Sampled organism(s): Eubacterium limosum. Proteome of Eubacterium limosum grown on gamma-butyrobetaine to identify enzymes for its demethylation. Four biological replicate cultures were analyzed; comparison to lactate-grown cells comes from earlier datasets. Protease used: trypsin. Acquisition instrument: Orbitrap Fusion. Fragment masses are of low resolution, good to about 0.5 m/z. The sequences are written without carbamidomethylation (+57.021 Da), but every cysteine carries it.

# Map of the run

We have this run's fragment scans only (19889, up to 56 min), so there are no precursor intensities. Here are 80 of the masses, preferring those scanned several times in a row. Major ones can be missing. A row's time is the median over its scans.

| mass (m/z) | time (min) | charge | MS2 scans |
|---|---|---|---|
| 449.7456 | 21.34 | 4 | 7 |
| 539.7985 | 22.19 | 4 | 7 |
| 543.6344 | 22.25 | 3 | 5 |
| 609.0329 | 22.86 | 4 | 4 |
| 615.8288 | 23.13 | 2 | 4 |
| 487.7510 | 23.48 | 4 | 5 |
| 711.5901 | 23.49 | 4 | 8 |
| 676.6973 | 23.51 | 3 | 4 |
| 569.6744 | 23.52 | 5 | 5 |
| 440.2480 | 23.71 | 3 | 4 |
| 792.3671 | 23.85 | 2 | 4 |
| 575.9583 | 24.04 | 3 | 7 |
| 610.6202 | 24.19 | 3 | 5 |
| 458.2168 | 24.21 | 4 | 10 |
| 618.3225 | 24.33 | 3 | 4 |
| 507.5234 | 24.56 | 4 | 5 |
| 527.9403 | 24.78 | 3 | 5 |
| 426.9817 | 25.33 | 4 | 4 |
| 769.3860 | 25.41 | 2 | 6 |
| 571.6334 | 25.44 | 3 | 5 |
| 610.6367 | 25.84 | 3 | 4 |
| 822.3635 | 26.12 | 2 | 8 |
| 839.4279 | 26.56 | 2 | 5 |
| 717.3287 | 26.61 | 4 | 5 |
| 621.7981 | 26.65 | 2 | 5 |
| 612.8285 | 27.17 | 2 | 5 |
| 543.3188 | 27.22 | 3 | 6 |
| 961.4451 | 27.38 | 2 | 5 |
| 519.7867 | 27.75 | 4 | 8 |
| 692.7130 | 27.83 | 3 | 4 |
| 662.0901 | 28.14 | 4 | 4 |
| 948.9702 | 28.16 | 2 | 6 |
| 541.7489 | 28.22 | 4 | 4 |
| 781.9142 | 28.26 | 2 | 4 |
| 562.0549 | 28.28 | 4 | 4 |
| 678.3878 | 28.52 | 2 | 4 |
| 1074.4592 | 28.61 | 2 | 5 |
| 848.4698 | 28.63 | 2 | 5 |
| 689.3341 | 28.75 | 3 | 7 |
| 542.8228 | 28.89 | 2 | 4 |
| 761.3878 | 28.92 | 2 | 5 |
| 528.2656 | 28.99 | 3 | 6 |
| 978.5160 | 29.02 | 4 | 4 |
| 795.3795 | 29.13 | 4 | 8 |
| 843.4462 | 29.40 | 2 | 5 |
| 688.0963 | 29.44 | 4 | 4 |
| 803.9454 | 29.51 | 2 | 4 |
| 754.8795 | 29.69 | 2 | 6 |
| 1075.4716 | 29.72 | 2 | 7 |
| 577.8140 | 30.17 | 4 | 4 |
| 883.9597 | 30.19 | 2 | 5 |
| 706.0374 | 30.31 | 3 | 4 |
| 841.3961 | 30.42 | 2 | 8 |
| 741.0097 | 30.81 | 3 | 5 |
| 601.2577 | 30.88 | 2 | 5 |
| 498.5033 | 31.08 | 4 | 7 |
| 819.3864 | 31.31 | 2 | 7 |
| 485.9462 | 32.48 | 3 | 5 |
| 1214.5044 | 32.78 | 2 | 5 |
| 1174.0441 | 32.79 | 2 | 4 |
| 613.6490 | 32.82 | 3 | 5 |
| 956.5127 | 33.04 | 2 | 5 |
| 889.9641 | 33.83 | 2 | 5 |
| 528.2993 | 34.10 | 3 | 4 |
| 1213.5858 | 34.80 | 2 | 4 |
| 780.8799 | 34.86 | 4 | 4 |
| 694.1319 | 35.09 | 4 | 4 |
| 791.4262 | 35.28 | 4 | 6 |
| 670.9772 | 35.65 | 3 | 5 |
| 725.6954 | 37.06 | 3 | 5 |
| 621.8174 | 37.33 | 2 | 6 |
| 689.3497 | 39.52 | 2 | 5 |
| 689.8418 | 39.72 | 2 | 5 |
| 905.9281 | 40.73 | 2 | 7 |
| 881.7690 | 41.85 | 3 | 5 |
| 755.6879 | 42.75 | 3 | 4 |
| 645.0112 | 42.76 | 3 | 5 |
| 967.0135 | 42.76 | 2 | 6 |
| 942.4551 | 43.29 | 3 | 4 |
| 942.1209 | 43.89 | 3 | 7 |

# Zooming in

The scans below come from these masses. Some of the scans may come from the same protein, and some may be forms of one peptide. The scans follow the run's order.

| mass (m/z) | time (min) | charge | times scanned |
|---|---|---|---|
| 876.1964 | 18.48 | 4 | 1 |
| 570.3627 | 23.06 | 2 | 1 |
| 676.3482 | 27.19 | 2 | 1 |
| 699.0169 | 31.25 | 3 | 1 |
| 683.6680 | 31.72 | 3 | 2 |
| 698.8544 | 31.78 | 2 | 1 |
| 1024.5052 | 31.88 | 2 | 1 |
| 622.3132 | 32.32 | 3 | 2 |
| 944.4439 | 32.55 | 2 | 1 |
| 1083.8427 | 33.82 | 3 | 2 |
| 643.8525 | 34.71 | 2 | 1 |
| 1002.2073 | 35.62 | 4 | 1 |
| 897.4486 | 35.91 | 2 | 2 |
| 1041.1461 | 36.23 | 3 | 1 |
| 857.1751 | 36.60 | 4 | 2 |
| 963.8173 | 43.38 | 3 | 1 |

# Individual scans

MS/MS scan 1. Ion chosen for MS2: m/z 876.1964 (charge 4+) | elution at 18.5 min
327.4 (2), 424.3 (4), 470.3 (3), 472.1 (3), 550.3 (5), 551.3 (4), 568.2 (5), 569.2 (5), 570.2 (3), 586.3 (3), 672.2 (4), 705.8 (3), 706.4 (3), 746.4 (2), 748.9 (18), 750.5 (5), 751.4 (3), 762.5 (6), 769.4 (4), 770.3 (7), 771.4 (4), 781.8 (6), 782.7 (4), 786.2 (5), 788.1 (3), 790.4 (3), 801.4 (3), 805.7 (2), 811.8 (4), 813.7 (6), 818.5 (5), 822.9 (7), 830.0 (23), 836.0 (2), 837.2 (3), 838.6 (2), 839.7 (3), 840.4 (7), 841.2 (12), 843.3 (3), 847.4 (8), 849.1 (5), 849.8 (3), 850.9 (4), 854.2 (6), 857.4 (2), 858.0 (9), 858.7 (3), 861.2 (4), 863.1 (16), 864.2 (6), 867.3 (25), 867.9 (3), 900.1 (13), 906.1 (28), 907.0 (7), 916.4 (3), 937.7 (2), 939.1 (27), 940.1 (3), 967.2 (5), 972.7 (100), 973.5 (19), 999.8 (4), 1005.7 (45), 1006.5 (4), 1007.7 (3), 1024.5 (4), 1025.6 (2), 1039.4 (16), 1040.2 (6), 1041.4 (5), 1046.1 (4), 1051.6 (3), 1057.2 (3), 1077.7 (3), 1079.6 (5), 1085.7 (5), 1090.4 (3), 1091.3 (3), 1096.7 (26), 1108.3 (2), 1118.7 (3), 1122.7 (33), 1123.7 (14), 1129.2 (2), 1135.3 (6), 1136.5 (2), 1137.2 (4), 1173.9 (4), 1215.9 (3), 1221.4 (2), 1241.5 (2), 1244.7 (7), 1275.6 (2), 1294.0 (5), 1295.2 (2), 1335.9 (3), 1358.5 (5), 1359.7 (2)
Candidate sequences:
1. VDGNTVTVEVGSVPHPMLEEHHIAWIYLETK isolated at M+1 [secure, 98%]
Ions assigned: 586.3 -> b(6), 748.9 -> y(18)+++, 830.0 -> y(21)+++, 863.1 -> y(22)+++, 906.1 -> y(23)+++, 939.1 -> y(24)+++, 972.7 -> y(25)+++ or b(19)-H2O++, 1005.7 -> y(16)++ or y(26)+++, 1039.4 -> y(27)+++, 1096.7 -> y(29)+++, 1122.7 -> y(18)++

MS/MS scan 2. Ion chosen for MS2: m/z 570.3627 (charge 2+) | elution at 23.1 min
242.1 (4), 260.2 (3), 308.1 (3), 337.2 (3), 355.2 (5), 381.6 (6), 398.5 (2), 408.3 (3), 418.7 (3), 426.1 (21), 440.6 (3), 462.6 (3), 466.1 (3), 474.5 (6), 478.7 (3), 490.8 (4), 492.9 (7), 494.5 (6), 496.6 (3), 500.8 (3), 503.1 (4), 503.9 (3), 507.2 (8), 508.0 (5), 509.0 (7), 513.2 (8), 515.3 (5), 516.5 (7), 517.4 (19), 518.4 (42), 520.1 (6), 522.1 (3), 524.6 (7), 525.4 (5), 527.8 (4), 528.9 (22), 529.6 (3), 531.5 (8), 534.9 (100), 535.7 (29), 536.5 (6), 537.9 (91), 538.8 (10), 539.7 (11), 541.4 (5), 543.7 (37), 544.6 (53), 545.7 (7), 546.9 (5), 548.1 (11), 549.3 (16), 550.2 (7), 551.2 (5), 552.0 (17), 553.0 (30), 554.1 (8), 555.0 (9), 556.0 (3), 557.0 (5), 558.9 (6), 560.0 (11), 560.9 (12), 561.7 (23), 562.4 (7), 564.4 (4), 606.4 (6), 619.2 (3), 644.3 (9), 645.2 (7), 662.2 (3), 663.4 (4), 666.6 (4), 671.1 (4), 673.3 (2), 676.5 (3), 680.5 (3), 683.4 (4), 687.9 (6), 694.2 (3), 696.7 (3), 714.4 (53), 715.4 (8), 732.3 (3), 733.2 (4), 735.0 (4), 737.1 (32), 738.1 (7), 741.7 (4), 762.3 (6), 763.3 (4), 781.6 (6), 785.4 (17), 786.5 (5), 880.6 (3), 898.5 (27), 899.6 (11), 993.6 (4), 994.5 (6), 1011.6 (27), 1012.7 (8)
Candidate sequences:
1. KLLAPGTQAIK [secure, 99%]
Ions assigned: 260.2 -> y(2), 337.2 -> b(3)-H2O, 355.2 -> b(3), 408.3 -> b(4)-H2O, 426.1 -> b(4), 663.4 -> b(7)-H2O, 714.4 -> y(7), 715.4 -> y(7) M+1, 785.4 -> y(8), 786.5 -> y(8) M+1, 898.5 -> y(9), 899.6 -> y(9) M+1, 994.5 -> y(10)-NH3, 1011.6 -> y(10), 1012.7 -> y(10) M+1

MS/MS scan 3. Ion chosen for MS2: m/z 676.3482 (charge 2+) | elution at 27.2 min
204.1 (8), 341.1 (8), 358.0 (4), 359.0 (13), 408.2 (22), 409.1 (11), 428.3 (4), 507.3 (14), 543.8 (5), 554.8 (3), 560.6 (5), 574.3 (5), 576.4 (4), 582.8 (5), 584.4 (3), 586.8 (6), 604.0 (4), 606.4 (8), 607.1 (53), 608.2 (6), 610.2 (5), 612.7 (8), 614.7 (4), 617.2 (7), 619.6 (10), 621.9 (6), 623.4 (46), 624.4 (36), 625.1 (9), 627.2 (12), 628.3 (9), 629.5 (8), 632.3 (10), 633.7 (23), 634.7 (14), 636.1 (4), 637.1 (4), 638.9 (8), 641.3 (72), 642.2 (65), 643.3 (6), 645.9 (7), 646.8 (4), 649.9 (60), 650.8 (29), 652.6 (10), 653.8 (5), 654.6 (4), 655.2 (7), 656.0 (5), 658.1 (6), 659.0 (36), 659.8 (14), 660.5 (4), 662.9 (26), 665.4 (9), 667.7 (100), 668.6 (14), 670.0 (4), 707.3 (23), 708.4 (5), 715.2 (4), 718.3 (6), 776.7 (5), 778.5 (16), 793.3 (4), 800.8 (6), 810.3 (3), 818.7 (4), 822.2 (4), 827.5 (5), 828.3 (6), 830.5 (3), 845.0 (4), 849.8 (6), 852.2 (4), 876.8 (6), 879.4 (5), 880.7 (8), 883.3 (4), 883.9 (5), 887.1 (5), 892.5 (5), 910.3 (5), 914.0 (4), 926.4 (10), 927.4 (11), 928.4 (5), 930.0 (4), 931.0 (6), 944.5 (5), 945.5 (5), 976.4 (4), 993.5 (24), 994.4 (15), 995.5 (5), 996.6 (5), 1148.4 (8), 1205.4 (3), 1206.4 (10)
Candidate sequences:
1. AGTENTASIVGFGK [secure, 99%]
Ions assigned: 204.1 -> y(2), 341.1 -> b(4)-H2O, 359.0 -> b(4), 408.2 -> y(4), 507.3 -> y(5), 574.3 -> b(6), 627.2 -> b(7)-H2O, 641.3 -> y(13)++, 667.7 -> precursor-H2O++, 707.3 -> y(7), 708.4 -> y(7) M+1, 715.2 -> b(8)-NH3, 778.5 -> y(8), 827.5 -> b(9)-H2O, 828.3 -> b(9)-NH3, 926.4 -> b(10)-H2O, 927.4 -> b(10)-NH3, 928.4 -> b(10)-NH3 M+1, 944.5 -> b(10), 993.5 -> y(10), 994.4 -> y(10) M+1, 1148.4 -> b(12)

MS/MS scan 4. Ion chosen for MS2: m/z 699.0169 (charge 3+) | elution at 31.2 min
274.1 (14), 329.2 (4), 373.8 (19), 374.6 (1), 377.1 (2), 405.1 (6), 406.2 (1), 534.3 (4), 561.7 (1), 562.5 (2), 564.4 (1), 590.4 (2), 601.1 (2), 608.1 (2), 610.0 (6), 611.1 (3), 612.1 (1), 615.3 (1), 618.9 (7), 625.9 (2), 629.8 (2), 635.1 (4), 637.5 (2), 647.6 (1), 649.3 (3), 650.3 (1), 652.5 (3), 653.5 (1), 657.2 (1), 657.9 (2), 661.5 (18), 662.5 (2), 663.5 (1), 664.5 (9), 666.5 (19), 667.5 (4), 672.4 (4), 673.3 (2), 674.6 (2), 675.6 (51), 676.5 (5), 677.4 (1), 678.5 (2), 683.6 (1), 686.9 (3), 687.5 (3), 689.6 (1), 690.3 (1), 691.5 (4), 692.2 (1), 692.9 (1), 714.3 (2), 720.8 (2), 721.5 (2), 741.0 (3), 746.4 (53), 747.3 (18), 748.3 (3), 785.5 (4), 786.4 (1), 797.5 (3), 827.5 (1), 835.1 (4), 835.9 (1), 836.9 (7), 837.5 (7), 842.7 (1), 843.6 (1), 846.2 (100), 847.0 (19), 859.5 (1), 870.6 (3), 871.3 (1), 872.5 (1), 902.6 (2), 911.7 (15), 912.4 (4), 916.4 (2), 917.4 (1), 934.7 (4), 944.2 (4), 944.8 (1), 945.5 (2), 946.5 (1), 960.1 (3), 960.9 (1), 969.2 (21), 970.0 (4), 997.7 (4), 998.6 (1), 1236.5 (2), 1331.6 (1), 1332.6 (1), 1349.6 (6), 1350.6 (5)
Candidate sequences:
1. TGDMPLVLHGGTGIPDEMVR [secure, 99%]
Ions assigned: 274.1 -> b(3) or y(2), 373.8 -> y(6)++, 377.1 -> a(4), 534.3 -> y(4), 618.9 -> b(13)++, 649.3 -> y(5), 650.3 -> y(5) M+1, 666.5 -> b(14)-H2O++, 675.6 -> b(14)++, 691.5 -> y(13)++, 741.0 -> y(14)++, 746.4 -> y(6), 747.3 -> y(6) M+1, 797.5 -> y(15)++, 846.2 -> y(16)++ or b(17)++, 911.7 -> y(17)++ or b(18)++, 916.4 -> y(8), 917.4 -> y(8) M+1, 960.1 -> y(18)-H2O++, 969.2 -> y(18)++, 997.7 -> y(19)++, 1349.6 -> b(14), 1350.6 -> b(14) M+1

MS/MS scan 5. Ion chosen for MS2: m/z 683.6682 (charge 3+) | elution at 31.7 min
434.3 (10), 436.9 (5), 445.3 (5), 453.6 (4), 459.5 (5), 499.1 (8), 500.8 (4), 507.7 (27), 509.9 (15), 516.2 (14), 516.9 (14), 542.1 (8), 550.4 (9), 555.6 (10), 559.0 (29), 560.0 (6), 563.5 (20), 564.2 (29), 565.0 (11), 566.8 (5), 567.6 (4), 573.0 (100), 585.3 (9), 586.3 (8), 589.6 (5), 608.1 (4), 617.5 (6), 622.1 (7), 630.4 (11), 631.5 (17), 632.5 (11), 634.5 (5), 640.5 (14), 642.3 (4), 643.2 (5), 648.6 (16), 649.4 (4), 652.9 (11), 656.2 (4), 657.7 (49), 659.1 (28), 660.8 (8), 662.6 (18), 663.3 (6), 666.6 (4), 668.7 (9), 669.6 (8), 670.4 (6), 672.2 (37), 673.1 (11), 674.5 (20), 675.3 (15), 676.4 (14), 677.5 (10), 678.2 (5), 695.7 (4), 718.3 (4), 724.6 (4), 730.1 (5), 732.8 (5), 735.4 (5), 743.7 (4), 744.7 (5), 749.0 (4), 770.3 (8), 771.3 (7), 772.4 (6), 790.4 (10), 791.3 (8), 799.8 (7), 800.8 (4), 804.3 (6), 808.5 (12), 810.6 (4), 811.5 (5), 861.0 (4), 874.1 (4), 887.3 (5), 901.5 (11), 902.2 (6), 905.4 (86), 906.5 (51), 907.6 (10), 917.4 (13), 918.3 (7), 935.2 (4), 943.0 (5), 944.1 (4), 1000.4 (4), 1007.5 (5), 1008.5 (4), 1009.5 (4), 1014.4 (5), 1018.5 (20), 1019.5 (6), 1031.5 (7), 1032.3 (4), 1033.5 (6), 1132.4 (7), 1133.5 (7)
Candidate sequences:
1. AGHYGVGQFNIN[Deamidated]NLEWTK [probable, 85%]
2. AGHYGVGQFNINN[Deamidated]LEWTK [outside chance, 15%]
The doubt is over which residue is modified.
Ions assigned (first sequence): 434.3 -> y(3), 509.9 -> y(8)++, 516.2 -> b(10)++, 573.0 -> b(11)++, 585.3 -> b(6), 630.4 -> b(12)++, 640.5 -> y(10)++, 642.3 -> b(7), 770.3 -> b(8), 790.4 -> y(6), 808.5 -> b(15)++, 901.5 -> b(16)++, 905.4 -> y(7), 906.5 -> y(7) M+1, 917.4 -> b(9), 918.3 -> b(9) M+1, 1018.5 -> y(8), 1019.5 -> y(8) M+1, 1031.5 -> b(10), 1032.3 -> b(10) M+1

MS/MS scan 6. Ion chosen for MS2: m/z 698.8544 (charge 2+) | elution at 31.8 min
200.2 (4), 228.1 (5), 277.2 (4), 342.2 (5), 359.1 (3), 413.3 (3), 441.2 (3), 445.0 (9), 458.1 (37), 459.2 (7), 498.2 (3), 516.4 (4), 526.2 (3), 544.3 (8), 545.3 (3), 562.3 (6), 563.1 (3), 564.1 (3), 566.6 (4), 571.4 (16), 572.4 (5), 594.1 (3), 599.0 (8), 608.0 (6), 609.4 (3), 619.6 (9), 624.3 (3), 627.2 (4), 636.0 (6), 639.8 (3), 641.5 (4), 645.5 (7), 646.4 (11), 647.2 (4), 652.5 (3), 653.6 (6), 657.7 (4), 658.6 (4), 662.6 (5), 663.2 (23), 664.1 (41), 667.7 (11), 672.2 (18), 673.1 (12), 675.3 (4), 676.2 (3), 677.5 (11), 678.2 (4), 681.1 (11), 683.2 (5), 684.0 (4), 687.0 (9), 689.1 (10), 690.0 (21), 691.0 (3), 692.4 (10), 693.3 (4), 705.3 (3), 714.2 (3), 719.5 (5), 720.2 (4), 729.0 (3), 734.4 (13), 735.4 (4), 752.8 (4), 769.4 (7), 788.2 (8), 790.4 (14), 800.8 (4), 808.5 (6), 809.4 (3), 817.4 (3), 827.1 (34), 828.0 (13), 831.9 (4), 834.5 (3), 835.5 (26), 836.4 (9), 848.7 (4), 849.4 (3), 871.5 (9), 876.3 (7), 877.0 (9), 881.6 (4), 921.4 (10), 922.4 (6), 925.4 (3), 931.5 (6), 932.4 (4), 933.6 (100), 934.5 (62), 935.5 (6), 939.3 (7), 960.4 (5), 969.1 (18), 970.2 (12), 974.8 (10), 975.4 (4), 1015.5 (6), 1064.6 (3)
Candidate sequences:
1. EGFEVTYLPVDK [probable, 90%]
Ions assigned: 441.2 -> y(4)-NH3, 445.0 -> b(4)-H2O, 458.1 -> y(4), 459.2 -> y(4) M+1, 544.3 -> b(5)-H2O, 545.3 -> b(5)-H2O M+1, 562.3 -> b(5), 571.4 -> y(5), 572.4 -> y(5) M+1, 663.2 -> b(6), 690.0 -> precursor-H2O++, 734.4 -> y(6), 735.4 -> y(6) M+1, 835.5 -> y(7), 836.4 -> y(7) M+1, 921.4 -> b(8)-H2O, 922.4 -> b(8)-H2O M+1, 934.5 -> y(8), 935.5 -> y(8) M+1, 939.3 -> b(8)

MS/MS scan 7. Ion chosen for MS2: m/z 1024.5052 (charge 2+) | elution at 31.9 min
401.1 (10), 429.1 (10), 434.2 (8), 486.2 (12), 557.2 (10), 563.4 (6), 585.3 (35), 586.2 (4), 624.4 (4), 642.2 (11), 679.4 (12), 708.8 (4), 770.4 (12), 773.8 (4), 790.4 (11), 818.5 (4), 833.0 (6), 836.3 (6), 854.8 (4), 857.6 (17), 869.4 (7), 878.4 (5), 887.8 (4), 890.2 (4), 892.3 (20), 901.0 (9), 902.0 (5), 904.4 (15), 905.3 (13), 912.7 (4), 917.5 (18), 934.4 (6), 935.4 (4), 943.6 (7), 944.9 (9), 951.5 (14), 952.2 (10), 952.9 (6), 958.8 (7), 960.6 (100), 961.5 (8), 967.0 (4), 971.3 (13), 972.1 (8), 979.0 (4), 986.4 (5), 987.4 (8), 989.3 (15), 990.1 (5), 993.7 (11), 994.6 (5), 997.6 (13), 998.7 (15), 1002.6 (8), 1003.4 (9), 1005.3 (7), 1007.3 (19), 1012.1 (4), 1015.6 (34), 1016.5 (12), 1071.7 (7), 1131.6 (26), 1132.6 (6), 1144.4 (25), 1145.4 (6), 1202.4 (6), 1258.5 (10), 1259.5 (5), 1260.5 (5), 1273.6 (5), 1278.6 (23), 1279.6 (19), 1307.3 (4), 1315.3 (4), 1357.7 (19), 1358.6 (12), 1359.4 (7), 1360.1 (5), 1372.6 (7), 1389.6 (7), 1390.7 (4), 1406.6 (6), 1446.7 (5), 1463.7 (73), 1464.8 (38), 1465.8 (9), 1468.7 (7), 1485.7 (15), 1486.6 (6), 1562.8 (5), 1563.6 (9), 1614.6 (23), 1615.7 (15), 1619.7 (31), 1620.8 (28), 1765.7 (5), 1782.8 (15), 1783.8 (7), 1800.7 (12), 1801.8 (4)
Compared with scan 5, the neutral mass is about 0.99 Da lighter. The peaks in common include that scan's b(6), b(7), b(8), b(9), b(16)++, y(3) and y(6).
Candidate sequences:
1. AGHYGVGQFNINNLEWTK [secure, 99%]
Ions assigned: 401.1 -> a(4), 429.1 -> b(4), 434.2 -> y(3), 486.2 -> b(5), 557.2 -> a(6), 563.4 -> y(4), 585.3 -> b(6), 586.2 -> b(6) M+1, 624.4 -> b(7)-H2O, 642.2 -> b(7), 770.4 -> b(8), 790.4 -> y(6), 901.0 -> b(16)++, 904.4 -> y(7), 917.5 -> b(9), 951.5 -> b(17)++ or y(16)-H2O++, 960.6 -> y(16)++, 989.3 -> y(17)++, 1015.6 -> precursor-H2O++, 1131.6 -> y(9), 1132.6 -> y(9) M+1, 1144.4 -> b(11), 1145.4 -> b(11) M+1, 1258.5 -> b(12), 1259.5 -> b(12) M+1, 1278.6 -> y(10), 1279.6 -> y(10) M+1, 1372.6 -> b(13), 1389.6 -> y(11)-NH3, 1390.7 -> y(11)-NH3 M+1, 1406.6 -> y(11), 1446.7 -> y(12)-NH3, 1463.7 -> y(12), 1464.8 -> y(12) M+1, 1468.7 -> b(14)-NH3, 1485.7 -> b(14), 1486.6 -> b(14) M+1, 1562.8 -> y(13), 1614.6 -> b(15), 1615.7 -> b(15) M+1, 1619.7 -> y(14), 1620.8 -> y(14) M+1, 1782.8 -> y(15) or b(16)-H2O, 1800.7 -> b(16), 1801.8 -> b(16) M+1

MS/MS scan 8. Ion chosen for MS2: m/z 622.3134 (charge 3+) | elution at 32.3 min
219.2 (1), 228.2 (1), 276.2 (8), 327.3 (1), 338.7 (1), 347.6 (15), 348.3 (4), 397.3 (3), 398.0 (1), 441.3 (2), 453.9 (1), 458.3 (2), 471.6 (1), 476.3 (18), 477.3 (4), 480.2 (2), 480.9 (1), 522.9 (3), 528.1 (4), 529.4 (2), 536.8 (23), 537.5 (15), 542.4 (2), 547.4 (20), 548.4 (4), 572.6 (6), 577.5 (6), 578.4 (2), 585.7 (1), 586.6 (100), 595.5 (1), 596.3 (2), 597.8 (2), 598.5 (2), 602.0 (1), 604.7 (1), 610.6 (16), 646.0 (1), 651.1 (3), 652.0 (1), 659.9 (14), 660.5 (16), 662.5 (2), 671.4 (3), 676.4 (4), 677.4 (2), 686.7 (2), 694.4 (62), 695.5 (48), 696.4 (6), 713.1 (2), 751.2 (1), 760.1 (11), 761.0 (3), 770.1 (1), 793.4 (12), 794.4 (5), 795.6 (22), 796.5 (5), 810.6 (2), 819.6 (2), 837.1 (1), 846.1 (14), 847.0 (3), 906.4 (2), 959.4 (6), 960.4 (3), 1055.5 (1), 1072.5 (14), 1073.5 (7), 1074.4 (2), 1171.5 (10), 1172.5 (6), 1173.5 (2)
Candidate sequences:
1. INVNTECQLVFAEATR [secure, 99%]
Ions assigned: 276.2 -> y(2), 347.6 -> y(6)++ or y(3), 397.3 -> y(7)++, 441.3 -> b(4), 476.3 -> y(4), 477.3 -> y(4) M+1, 529.4 -> y(5)-H2O, 536.8 -> b(9)++, 547.4 -> y(5), 548.4 -> y(5) M+1, 577.5 -> b(10)-H2O++, 586.6 -> b(10)++, 597.8 -> y(10)++, 659.9 -> b(11)++, 671.4 -> b(6), 676.4 -> y(6)-H2O, 677.4 -> y(6)-H2O M+1, 694.4 -> y(6), 760.1 -> b(13)++, 793.4 -> y(7), 794.4 -> y(7) M+1, 795.6 -> b(14)++, 846.1 -> b(15)++, 959.4 -> b(8), 960.4 -> b(8) M+1, 1072.5 -> b(9), 1073.5 -> b(9) M+1, 1171.5 -> b(10), 1172.5 -> b(10) M+1

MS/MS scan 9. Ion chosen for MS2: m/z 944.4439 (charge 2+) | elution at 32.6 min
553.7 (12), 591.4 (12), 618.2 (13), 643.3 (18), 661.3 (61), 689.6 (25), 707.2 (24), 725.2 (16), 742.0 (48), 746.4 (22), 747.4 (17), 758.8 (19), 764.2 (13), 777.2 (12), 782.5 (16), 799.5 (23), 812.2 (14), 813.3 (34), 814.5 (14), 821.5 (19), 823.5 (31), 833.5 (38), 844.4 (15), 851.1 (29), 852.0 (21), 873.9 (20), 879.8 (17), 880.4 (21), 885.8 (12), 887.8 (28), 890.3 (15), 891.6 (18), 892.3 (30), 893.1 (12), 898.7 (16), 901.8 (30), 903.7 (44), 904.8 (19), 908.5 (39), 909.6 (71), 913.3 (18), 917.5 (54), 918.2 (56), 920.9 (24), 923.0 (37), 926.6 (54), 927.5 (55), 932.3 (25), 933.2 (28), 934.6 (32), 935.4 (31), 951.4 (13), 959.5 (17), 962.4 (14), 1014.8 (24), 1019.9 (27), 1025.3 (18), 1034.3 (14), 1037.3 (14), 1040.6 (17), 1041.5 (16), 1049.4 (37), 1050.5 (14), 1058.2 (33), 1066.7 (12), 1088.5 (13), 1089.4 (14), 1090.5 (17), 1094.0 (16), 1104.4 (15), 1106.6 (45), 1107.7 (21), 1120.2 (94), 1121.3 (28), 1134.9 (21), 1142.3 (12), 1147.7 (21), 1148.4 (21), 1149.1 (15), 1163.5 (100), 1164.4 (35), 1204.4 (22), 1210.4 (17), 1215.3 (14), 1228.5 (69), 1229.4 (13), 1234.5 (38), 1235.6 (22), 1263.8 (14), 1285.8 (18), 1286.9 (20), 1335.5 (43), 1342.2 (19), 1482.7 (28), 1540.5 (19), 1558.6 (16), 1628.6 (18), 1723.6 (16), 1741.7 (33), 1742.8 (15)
Candidate sequences:
1. EIYFTAGGSESDNWAIK [secure, 99%]
Ions assigned: 553.7 -> y(10)++, 707.2 -> b(6)-H2O, 725.2 -> b(6), 742.0 -> y(14)++, 746.4 -> y(6), 823.5 -> y(15)++, 833.5 -> y(7), 962.4 -> y(8), 1049.4 -> y(9), 1050.5 -> y(9) M+1, 1088.5 -> y(10)-H2O, 1106.6 -> y(10), 1107.7 -> y(10) M+1, 1163.5 -> y(11), 1164.4 -> y(11) M+1, 1234.5 -> y(12), 1235.6 -> y(12) M+1, 1335.5 -> y(13), 1482.7 -> y(14), 1628.6 -> b(15), 1741.7 -> b(16), 1742.8 -> b(16) M+1

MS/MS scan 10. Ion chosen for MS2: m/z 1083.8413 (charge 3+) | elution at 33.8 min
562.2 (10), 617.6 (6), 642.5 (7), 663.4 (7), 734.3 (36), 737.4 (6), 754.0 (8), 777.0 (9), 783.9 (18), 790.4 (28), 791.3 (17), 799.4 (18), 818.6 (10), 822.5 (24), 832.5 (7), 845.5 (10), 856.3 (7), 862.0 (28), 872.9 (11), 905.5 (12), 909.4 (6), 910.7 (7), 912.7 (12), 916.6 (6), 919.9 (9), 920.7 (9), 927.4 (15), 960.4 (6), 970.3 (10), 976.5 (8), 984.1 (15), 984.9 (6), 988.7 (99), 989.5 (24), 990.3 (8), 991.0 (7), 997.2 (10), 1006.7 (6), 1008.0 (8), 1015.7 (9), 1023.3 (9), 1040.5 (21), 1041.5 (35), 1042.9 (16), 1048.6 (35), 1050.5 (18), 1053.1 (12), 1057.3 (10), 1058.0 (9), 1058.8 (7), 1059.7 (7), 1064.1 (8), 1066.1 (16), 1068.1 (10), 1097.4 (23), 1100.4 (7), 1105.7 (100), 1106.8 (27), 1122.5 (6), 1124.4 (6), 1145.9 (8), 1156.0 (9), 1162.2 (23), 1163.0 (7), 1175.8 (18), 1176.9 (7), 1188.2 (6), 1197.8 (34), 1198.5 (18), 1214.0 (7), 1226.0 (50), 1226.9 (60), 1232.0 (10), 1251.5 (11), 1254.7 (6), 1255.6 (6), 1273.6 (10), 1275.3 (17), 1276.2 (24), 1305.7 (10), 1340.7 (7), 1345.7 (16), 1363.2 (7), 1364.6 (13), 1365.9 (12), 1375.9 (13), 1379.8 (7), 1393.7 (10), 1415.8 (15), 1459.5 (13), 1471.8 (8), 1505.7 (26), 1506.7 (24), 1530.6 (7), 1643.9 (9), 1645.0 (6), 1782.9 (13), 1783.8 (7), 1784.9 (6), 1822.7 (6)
Candidate sequences:
1. GLSLEAEVGAIGGEEDGVVGTGEFADPEECKK [secure, 99%]
Ions assigned: 734.3 -> y(13)++, 737.4 -> y(21)+++, 783.9 -> y(14)++ or b(17)-H2O++, 790.4 -> y(6), 791.3 -> y(6) M+1, 799.4 -> b(8), 856.3 -> b(9), 862.0 -> y(16)++, 905.5 -> y(7), 909.4 -> b(10)-H2O, 919.9 -> y(17)++, 920.7 -> b(20)++, 927.4 -> b(10), 976.5 -> y(8), 984.1 -> y(18)++, 1040.5 -> b(11), 1048.6 -> y(19)++, 1064.1 -> b(23)++, 1068.1 -> y(20)-H2O++, 1105.7 -> y(21)++, 1162.2 -> y(22)++, 1197.8 -> y(23)++, 1226.0 -> y(24)++, 1255.6 -> a(14), 1375.9 -> y(27)++, 1782.9 -> b(19), 1783.8 -> b(19) M+1

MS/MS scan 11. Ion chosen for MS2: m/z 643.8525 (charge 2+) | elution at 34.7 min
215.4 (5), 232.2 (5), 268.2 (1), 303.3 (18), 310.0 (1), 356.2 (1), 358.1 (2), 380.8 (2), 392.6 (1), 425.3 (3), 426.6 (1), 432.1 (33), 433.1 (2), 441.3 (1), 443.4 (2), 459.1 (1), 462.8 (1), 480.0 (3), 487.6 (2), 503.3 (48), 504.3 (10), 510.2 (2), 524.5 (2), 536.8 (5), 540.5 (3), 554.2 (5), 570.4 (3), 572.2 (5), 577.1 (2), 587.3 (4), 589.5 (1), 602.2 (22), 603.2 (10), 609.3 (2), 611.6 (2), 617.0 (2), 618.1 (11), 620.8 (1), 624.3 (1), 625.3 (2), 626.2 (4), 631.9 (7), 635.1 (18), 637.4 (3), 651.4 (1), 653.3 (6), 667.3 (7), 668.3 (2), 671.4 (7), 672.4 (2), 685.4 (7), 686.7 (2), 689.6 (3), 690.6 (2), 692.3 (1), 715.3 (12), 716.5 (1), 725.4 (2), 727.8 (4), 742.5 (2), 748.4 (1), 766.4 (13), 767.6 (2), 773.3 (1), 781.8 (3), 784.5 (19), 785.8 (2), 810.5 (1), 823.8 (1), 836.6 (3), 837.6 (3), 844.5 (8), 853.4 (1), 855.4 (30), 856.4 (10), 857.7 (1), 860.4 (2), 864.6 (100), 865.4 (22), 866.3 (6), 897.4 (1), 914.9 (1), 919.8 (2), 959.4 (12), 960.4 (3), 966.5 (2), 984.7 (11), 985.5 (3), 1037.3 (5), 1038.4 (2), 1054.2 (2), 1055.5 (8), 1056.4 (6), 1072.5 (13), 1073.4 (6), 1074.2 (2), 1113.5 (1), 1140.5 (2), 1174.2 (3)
Candidate sequences:
1. ITLDELVAEAGR [secure, 99%]
Ions assigned: 232.2 -> y(2), 303.3 -> y(3), 425.3 -> b(4)-H2O, 432.1 -> y(4), 433.1 -> y(4) M+1, 443.4 -> b(4), 503.3 -> y(5), 504.3 -> y(5) M+1, 536.8 -> y(10)++, 554.2 -> b(5)-H2O, 572.2 -> b(5), 587.3 -> y(11)++, 602.2 -> y(6), 603.2 -> y(6) M+1, 635.1 -> precursor-H2O++, 667.3 -> b(6)-H2O, 668.3 -> b(6)-H2O M+1, 685.4 -> b(6), 715.3 -> y(7), 766.4 -> b(7)-H2O, 784.5 -> b(7), 844.5 -> y(8), 855.4 -> b(8), 856.4 -> b(8) M+1, 959.4 -> y(9), 960.4 -> y(9) M+1, 966.5 -> b(9)-H2O, 984.7 -> b(9), 985.5 -> b(9) M+1, 1072.5 -> y(10), 1073.4 -> y(10) M+1

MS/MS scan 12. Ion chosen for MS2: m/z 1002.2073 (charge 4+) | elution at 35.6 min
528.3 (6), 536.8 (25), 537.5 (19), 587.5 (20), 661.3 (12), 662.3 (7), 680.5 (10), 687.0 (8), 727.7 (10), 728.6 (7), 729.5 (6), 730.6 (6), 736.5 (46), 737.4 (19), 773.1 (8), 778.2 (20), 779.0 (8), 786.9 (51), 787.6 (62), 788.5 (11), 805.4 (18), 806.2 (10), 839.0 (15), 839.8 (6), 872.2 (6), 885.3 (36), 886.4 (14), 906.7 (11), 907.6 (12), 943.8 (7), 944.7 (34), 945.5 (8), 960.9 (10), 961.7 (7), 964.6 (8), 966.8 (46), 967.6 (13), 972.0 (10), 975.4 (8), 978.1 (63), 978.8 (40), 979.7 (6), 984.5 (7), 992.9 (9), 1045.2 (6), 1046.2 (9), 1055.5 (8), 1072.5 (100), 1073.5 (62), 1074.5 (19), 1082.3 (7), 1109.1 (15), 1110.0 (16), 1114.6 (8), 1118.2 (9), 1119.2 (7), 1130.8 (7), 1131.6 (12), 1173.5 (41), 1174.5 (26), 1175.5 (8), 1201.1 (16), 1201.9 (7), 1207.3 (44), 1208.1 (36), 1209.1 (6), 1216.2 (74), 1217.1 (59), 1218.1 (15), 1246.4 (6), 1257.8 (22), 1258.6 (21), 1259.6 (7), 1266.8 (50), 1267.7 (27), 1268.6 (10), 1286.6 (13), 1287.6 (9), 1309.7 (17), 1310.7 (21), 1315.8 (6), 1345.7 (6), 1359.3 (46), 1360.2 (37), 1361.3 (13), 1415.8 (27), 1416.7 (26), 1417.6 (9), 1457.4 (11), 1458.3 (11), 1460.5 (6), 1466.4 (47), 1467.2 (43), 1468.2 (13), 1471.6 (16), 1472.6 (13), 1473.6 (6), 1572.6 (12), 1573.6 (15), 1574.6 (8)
Candidate sequences:
1. HCGNIFGVVEDSGVTPVCCGDPMEVLTPNTVDAAQEK isolated at M+3 [probable, 90%]
2. HCGN[Deamidated]IFGVVEDSGVTPVCCGDPMEVLTPNTVDAAQEK isolated at M+2 [outside chance, 5%]
Either deamidation, or the instrument picked a heavier isotope.
Ions assigned (first sequence): 528.3 -> y(5)-H2O, 536.8 -> y(10)++, 587.5 -> y(11)++, 661.3 -> y(6), 687.0 -> b(13)++, 736.5 -> b(14)++, 786.9 -> b(15)++, 872.2 -> y(16)++, 885.3 -> b(8), 886.4 -> b(8) M+1, 975.4 -> y(9), 984.5 -> b(9), 1045.2 -> b(19)++, 1055.5 -> y(10)-NH3, 1072.5 -> y(10), 1118.2 -> y(20)++, 1173.5 -> y(11), 1174.5 -> y(11) M+1, 1216.2 -> y(22)++, 1266.8 -> y(23)++, 1286.6 -> y(12), 1287.6 -> y(12) M+1, 1309.7 -> b(24)++, 1359.3 -> b(25)++, 1415.8 -> b(26)++, 1466.4 -> b(27)++, 1471.6 -> b(14), 1472.6 -> b(14) M+1, 1572.6 -> b(15)

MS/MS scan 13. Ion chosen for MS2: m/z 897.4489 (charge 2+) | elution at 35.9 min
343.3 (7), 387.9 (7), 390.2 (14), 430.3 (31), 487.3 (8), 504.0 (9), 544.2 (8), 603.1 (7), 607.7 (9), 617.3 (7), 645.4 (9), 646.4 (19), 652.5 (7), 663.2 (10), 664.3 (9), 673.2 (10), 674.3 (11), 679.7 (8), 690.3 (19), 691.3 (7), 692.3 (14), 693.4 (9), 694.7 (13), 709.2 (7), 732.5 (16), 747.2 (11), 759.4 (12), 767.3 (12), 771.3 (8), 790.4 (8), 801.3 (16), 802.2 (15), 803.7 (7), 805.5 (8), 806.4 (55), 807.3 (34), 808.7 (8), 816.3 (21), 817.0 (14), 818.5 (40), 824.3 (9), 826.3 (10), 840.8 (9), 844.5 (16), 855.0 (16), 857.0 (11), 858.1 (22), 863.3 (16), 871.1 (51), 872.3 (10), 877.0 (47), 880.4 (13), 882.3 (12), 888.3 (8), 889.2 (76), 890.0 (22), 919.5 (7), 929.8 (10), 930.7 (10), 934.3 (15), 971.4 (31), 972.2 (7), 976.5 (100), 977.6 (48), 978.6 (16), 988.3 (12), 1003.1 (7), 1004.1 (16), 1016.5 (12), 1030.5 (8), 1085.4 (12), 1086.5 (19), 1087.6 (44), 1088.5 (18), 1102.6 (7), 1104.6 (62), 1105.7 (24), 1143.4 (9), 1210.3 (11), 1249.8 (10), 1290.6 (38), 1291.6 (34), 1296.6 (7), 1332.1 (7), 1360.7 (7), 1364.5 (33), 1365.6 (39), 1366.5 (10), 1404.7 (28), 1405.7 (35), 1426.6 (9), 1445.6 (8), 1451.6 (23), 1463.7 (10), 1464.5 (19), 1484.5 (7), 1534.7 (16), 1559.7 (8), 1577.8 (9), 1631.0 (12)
Candidate sequences:
1. YPENWQGLNFDVLAK [secure, 99%]
Ions assigned: 390.2 -> b(3), 430.3 -> y(4), 487.3 -> b(4)-NH3, 673.2 -> b(5)-NH3, 690.3 -> b(5), 691.3 -> b(5) M+1, 692.3 -> y(6), 767.3 -> y(13)++, 790.4 -> a(6), 801.3 -> b(6)-NH3, 806.4 -> y(7), 807.3 -> y(7) M+1, 818.5 -> b(6), 888.3 -> precursor-H2O++, 919.5 -> y(8), 971.4 -> b(8)-NH3, 976.5 -> y(9), 977.6 -> y(9) M+1, 988.3 -> b(8), 1085.4 -> b(9)-NH3, 1087.6 -> y(10)-NH3, 1088.5 -> y(10)-NH3 M+1, 1102.6 -> b(9), 1104.6 -> y(10), 1105.7 -> y(10) M+1, 1290.6 -> y(11), 1291.6 -> y(11) M+1, 1364.5 -> b(11), 1404.7 -> y(12), 1445.6 -> b(12)-H2O, 1463.7 -> b(12), 1559.7 -> b(13)-NH3

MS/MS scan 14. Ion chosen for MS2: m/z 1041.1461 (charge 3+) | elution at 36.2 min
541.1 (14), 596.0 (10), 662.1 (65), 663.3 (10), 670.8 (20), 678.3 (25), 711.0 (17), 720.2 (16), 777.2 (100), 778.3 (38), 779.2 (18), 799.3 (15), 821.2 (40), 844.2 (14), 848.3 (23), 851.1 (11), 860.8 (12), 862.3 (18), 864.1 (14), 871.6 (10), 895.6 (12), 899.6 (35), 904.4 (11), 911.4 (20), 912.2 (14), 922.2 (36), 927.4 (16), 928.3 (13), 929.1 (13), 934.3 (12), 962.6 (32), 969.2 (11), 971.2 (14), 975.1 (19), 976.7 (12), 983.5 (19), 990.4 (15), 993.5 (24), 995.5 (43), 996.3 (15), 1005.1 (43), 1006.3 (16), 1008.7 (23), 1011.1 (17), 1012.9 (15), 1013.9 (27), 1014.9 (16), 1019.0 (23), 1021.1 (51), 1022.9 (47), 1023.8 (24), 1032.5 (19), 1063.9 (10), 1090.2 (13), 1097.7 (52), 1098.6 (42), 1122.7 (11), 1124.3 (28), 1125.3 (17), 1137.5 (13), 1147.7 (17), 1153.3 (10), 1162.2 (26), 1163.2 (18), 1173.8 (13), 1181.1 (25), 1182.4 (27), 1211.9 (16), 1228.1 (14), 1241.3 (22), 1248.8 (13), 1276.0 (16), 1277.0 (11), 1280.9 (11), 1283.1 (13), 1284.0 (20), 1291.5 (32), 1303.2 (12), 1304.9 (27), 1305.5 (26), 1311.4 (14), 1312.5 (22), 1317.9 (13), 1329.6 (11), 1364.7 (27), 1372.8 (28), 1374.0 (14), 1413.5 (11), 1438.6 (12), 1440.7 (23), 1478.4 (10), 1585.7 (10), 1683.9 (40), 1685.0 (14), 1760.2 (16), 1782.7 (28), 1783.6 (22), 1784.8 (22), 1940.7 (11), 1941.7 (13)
Relative to scan 10, this peptide measures about 128.09 Da lighter. Shared peaks include scan 10's b(8), b(10), b(19) and b(23)++. Moved by the same mass, divided by the ion's charge: that scan's y(6) to 662.1 (y(5) here), y(7) to 777.2 (y(6) here), y(8) to 848.3 (y(7) here), y(24)++ to 1162.2 (y(23)++ here), y(27)++ to 1311.4 (y(26)++ here).
Candidate sequences:
1. GLSLEAEVGAIGGEEDGVVGTGEFADPEECK [secure, 99%]
Ions assigned: 662.1 -> y(5), 777.2 -> y(6), 778.3 -> y(6) M+1, 799.3 -> b(8), 848.3 -> y(7), 927.4 -> b(10), 971.2 -> b(21)++, 995.5 -> y(8), 996.3 -> y(8) M+1, 1012.9 -> y(19)++, 1063.9 -> b(23)++, 1097.7 -> y(21)++ or b(12), 1124.3 -> y(9), 1125.3 -> y(9) M+1, 1137.5 -> b(24)++, 1162.2 -> y(23)++, 1276.0 -> y(25)++, 1311.4 -> y(26)++, 1438.6 -> y(13), 1683.9 -> b(18), 1685.0 -> b(18) M+1, 1782.7 -> b(19), 1783.6 -> b(19) M+1, 1940.7 -> b(21), 1941.7 -> b(21) M+1

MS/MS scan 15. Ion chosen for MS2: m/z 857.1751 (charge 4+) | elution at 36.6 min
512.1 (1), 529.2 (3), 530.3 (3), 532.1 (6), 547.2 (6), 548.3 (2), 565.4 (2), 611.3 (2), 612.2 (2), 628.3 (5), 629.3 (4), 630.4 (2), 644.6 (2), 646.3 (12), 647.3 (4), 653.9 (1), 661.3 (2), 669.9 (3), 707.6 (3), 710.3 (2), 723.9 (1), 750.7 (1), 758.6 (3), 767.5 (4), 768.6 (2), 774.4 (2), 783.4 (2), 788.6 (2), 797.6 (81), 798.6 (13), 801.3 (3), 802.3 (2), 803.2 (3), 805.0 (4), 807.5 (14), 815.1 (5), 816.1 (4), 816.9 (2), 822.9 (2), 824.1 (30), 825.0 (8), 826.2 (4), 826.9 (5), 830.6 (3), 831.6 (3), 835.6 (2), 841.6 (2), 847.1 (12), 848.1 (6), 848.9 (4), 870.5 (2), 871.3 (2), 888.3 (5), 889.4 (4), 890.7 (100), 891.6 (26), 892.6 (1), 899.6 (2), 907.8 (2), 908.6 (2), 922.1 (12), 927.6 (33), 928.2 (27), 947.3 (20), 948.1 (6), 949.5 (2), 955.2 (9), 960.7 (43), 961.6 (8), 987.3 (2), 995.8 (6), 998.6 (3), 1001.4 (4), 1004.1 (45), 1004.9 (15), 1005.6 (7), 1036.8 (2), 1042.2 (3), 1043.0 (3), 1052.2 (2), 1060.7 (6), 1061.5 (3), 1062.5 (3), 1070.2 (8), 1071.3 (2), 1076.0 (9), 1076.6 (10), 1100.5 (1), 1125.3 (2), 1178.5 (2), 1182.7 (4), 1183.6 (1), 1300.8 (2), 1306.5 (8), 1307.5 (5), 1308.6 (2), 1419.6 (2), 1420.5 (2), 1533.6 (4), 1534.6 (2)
Candidate sequences:
1. TVTNMVN[Deamidated]GMLDELNISVPVALHLDHGSYEGAK [probable, 85%]
Ions assigned: 529.2 -> b(5)-H2O, 547.2 -> b(5), 548.3 -> b(5) M+1, 628.3 -> b(6)-H2O, 646.3 -> b(6), 647.3 -> b(6) M+1, 797.6 -> y(15)++, 824.1 -> b(15)++, 847.1 -> y(16)++, 890.7 -> y(17)++, 927.6 -> y(26)+++, 947.3 -> y(18)++, 949.5 -> b(9), 960.7 -> y(27)+++, 1004.1 -> y(19)++, 1060.7 -> y(20)++, 1062.5 -> b(10), 1076.0 -> y(30)+++, 1076.6 -> y(10), 1125.3 -> y(21)++, 1182.7 -> y(22)++, 1306.5 -> b(12), 1307.5 -> b(12) M+1, 1419.6 -> b(13), 1420.5 -> b(13) M+1, 1533.6 -> b(14), 1534.6 -> b(14) M+1

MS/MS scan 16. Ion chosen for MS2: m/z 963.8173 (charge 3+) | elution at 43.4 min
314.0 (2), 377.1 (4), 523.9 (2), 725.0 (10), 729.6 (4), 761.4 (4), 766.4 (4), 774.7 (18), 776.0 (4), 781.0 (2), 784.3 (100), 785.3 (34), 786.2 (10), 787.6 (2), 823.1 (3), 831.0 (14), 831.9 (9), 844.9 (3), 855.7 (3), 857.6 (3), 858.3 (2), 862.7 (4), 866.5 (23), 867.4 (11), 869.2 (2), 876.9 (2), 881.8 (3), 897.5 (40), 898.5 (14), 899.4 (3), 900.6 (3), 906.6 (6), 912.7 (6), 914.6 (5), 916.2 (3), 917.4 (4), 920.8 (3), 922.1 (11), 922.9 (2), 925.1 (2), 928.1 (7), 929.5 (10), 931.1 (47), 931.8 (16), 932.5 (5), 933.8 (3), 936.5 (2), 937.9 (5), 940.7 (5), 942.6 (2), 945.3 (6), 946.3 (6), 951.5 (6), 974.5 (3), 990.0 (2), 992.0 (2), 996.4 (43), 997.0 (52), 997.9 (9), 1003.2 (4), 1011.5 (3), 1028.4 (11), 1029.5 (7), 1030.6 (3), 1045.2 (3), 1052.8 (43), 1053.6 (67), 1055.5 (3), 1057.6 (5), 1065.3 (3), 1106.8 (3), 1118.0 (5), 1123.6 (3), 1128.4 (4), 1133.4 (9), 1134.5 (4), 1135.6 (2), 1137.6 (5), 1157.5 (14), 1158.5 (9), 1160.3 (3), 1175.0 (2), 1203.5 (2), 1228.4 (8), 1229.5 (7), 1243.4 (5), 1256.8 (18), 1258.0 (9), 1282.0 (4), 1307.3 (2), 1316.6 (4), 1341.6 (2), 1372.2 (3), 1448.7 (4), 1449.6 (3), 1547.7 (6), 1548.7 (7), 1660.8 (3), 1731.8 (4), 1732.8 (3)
Candidate sequences:
1. IYLDNAATTAVDEAVLAEMLPYFTEK isolated at M+1 [secure, 99%]
Ions assigned: 377.1 -> y(3), 725.0 -> b(14)++, 761.4 -> b(7), 766.4 -> y(6)-H2O, 774.7 -> b(15)++, 784.3 -> y(6), 785.3 -> y(6) M+1, 831.0 -> b(16)++, 866.5 -> b(17)++, 897.5 -> y(7), 898.5 -> y(7) M+1, 922.1 -> b(18)-H2O++, 928.1 -> y(16)++, 931.1 -> b(18)++, 996.4 -> b(19)++, 1028.4 -> y(8), 1029.5 -> y(8) M+1, 1052.8 -> b(20)++, 1133.4 -> b(11), 1134.5 -> b(11) M+1, 1157.5 -> y(9), 1158.5 -> y(9) M+1, 1228.4 -> y(10), 1229.5 -> y(10) M+1, 1256.8 -> b(23)++, 1341.6 -> y(11), 1448.7 -> b(14), 1449.6 -> b(14) M+1, 1547.7 -> b(15), 1660.8 -> b(16), 1731.8 -> b(17), 1732.8 -> b(17) M+1

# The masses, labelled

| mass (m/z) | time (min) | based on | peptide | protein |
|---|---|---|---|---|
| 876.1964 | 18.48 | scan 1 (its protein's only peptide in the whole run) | VDGNTVTVEVGSVPHPMLEEHHIAWIYLETK isolated at M+1 | Desulfoferrodoxin (A0AAC9QT20) (rests on one peptide) |
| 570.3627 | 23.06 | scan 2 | KLLAPGTQAIK | fba |
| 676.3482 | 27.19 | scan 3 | AGTENTASIVGFGK | iscS |
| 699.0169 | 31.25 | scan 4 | TGDMPLVLHGGTGIPDEMVR | fba |
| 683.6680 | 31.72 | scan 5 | AGHYGVGQFNIN[Deamidated]NLEWTK (site uncertain) | fba |
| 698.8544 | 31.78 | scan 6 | EGFEVTYLPVDK | iscS |
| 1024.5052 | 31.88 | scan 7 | AGHYGVGQFNINNLEWTK | fba |
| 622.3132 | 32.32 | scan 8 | INVNTECQLVFAEATR | fba |
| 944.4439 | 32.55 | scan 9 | EIYFTAGGSESDNWAIK | iscS |
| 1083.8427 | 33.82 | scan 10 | GLSLEAEVGAIGGEEDGVVGTGEFADPEECKK | fba |
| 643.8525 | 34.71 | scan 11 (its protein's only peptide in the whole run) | ITLDELVAEAGR | Transcriptional regulator (A0AAC9QR88) (rests on one peptide) |
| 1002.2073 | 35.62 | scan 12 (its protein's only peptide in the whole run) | HCGNIFGVVEDSGVTPVCCGDPMEVLTPNTVDAAQEK isolated at M+3 | Desulfoferrodoxin (A0AAC9QT20) (rests on one peptide) |
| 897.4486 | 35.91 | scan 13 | YPENWQGLNFDVLAK | fba |
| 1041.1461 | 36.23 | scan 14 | GLSLEAEVGAIGGEEDGVVGTGEFADPEECK | fba |
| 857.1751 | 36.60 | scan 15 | TVTNMVN[Deamidated]GMLDELNISVPVALHLDHGSYEGAK | fba |
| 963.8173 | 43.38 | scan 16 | IYLDNAATTAVDEAVLAEMLPYFTEK isolated at M+1 | iscS |

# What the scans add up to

- Scans 1 and 12: 2 peptides of Desulfoferrodoxin (B2M23_07390, A0AAC9QT20). These scans cover residues 12-48 and 55-85 of its 128 residues.
- Scans 2, 4, 5, 7, 8, 10, 13, 14 and 15: 8 peptides of Class II fructose-1,6-bisphosphate aldolase (fba, A0AAC9W3J7). These scans cover residues 14-31, 61-92, 129-160, 180-194, 199-218, 228-243 and 261-271 of its 289 residues.
- Scans 3, 6, 9 and 16: 4 peptides of Cysteine desulfurase IscS (iscS, A0AAC9W2X0). These scans cover residues 4-29, 64-80, 113-124 and 235-248 of its 402 residues.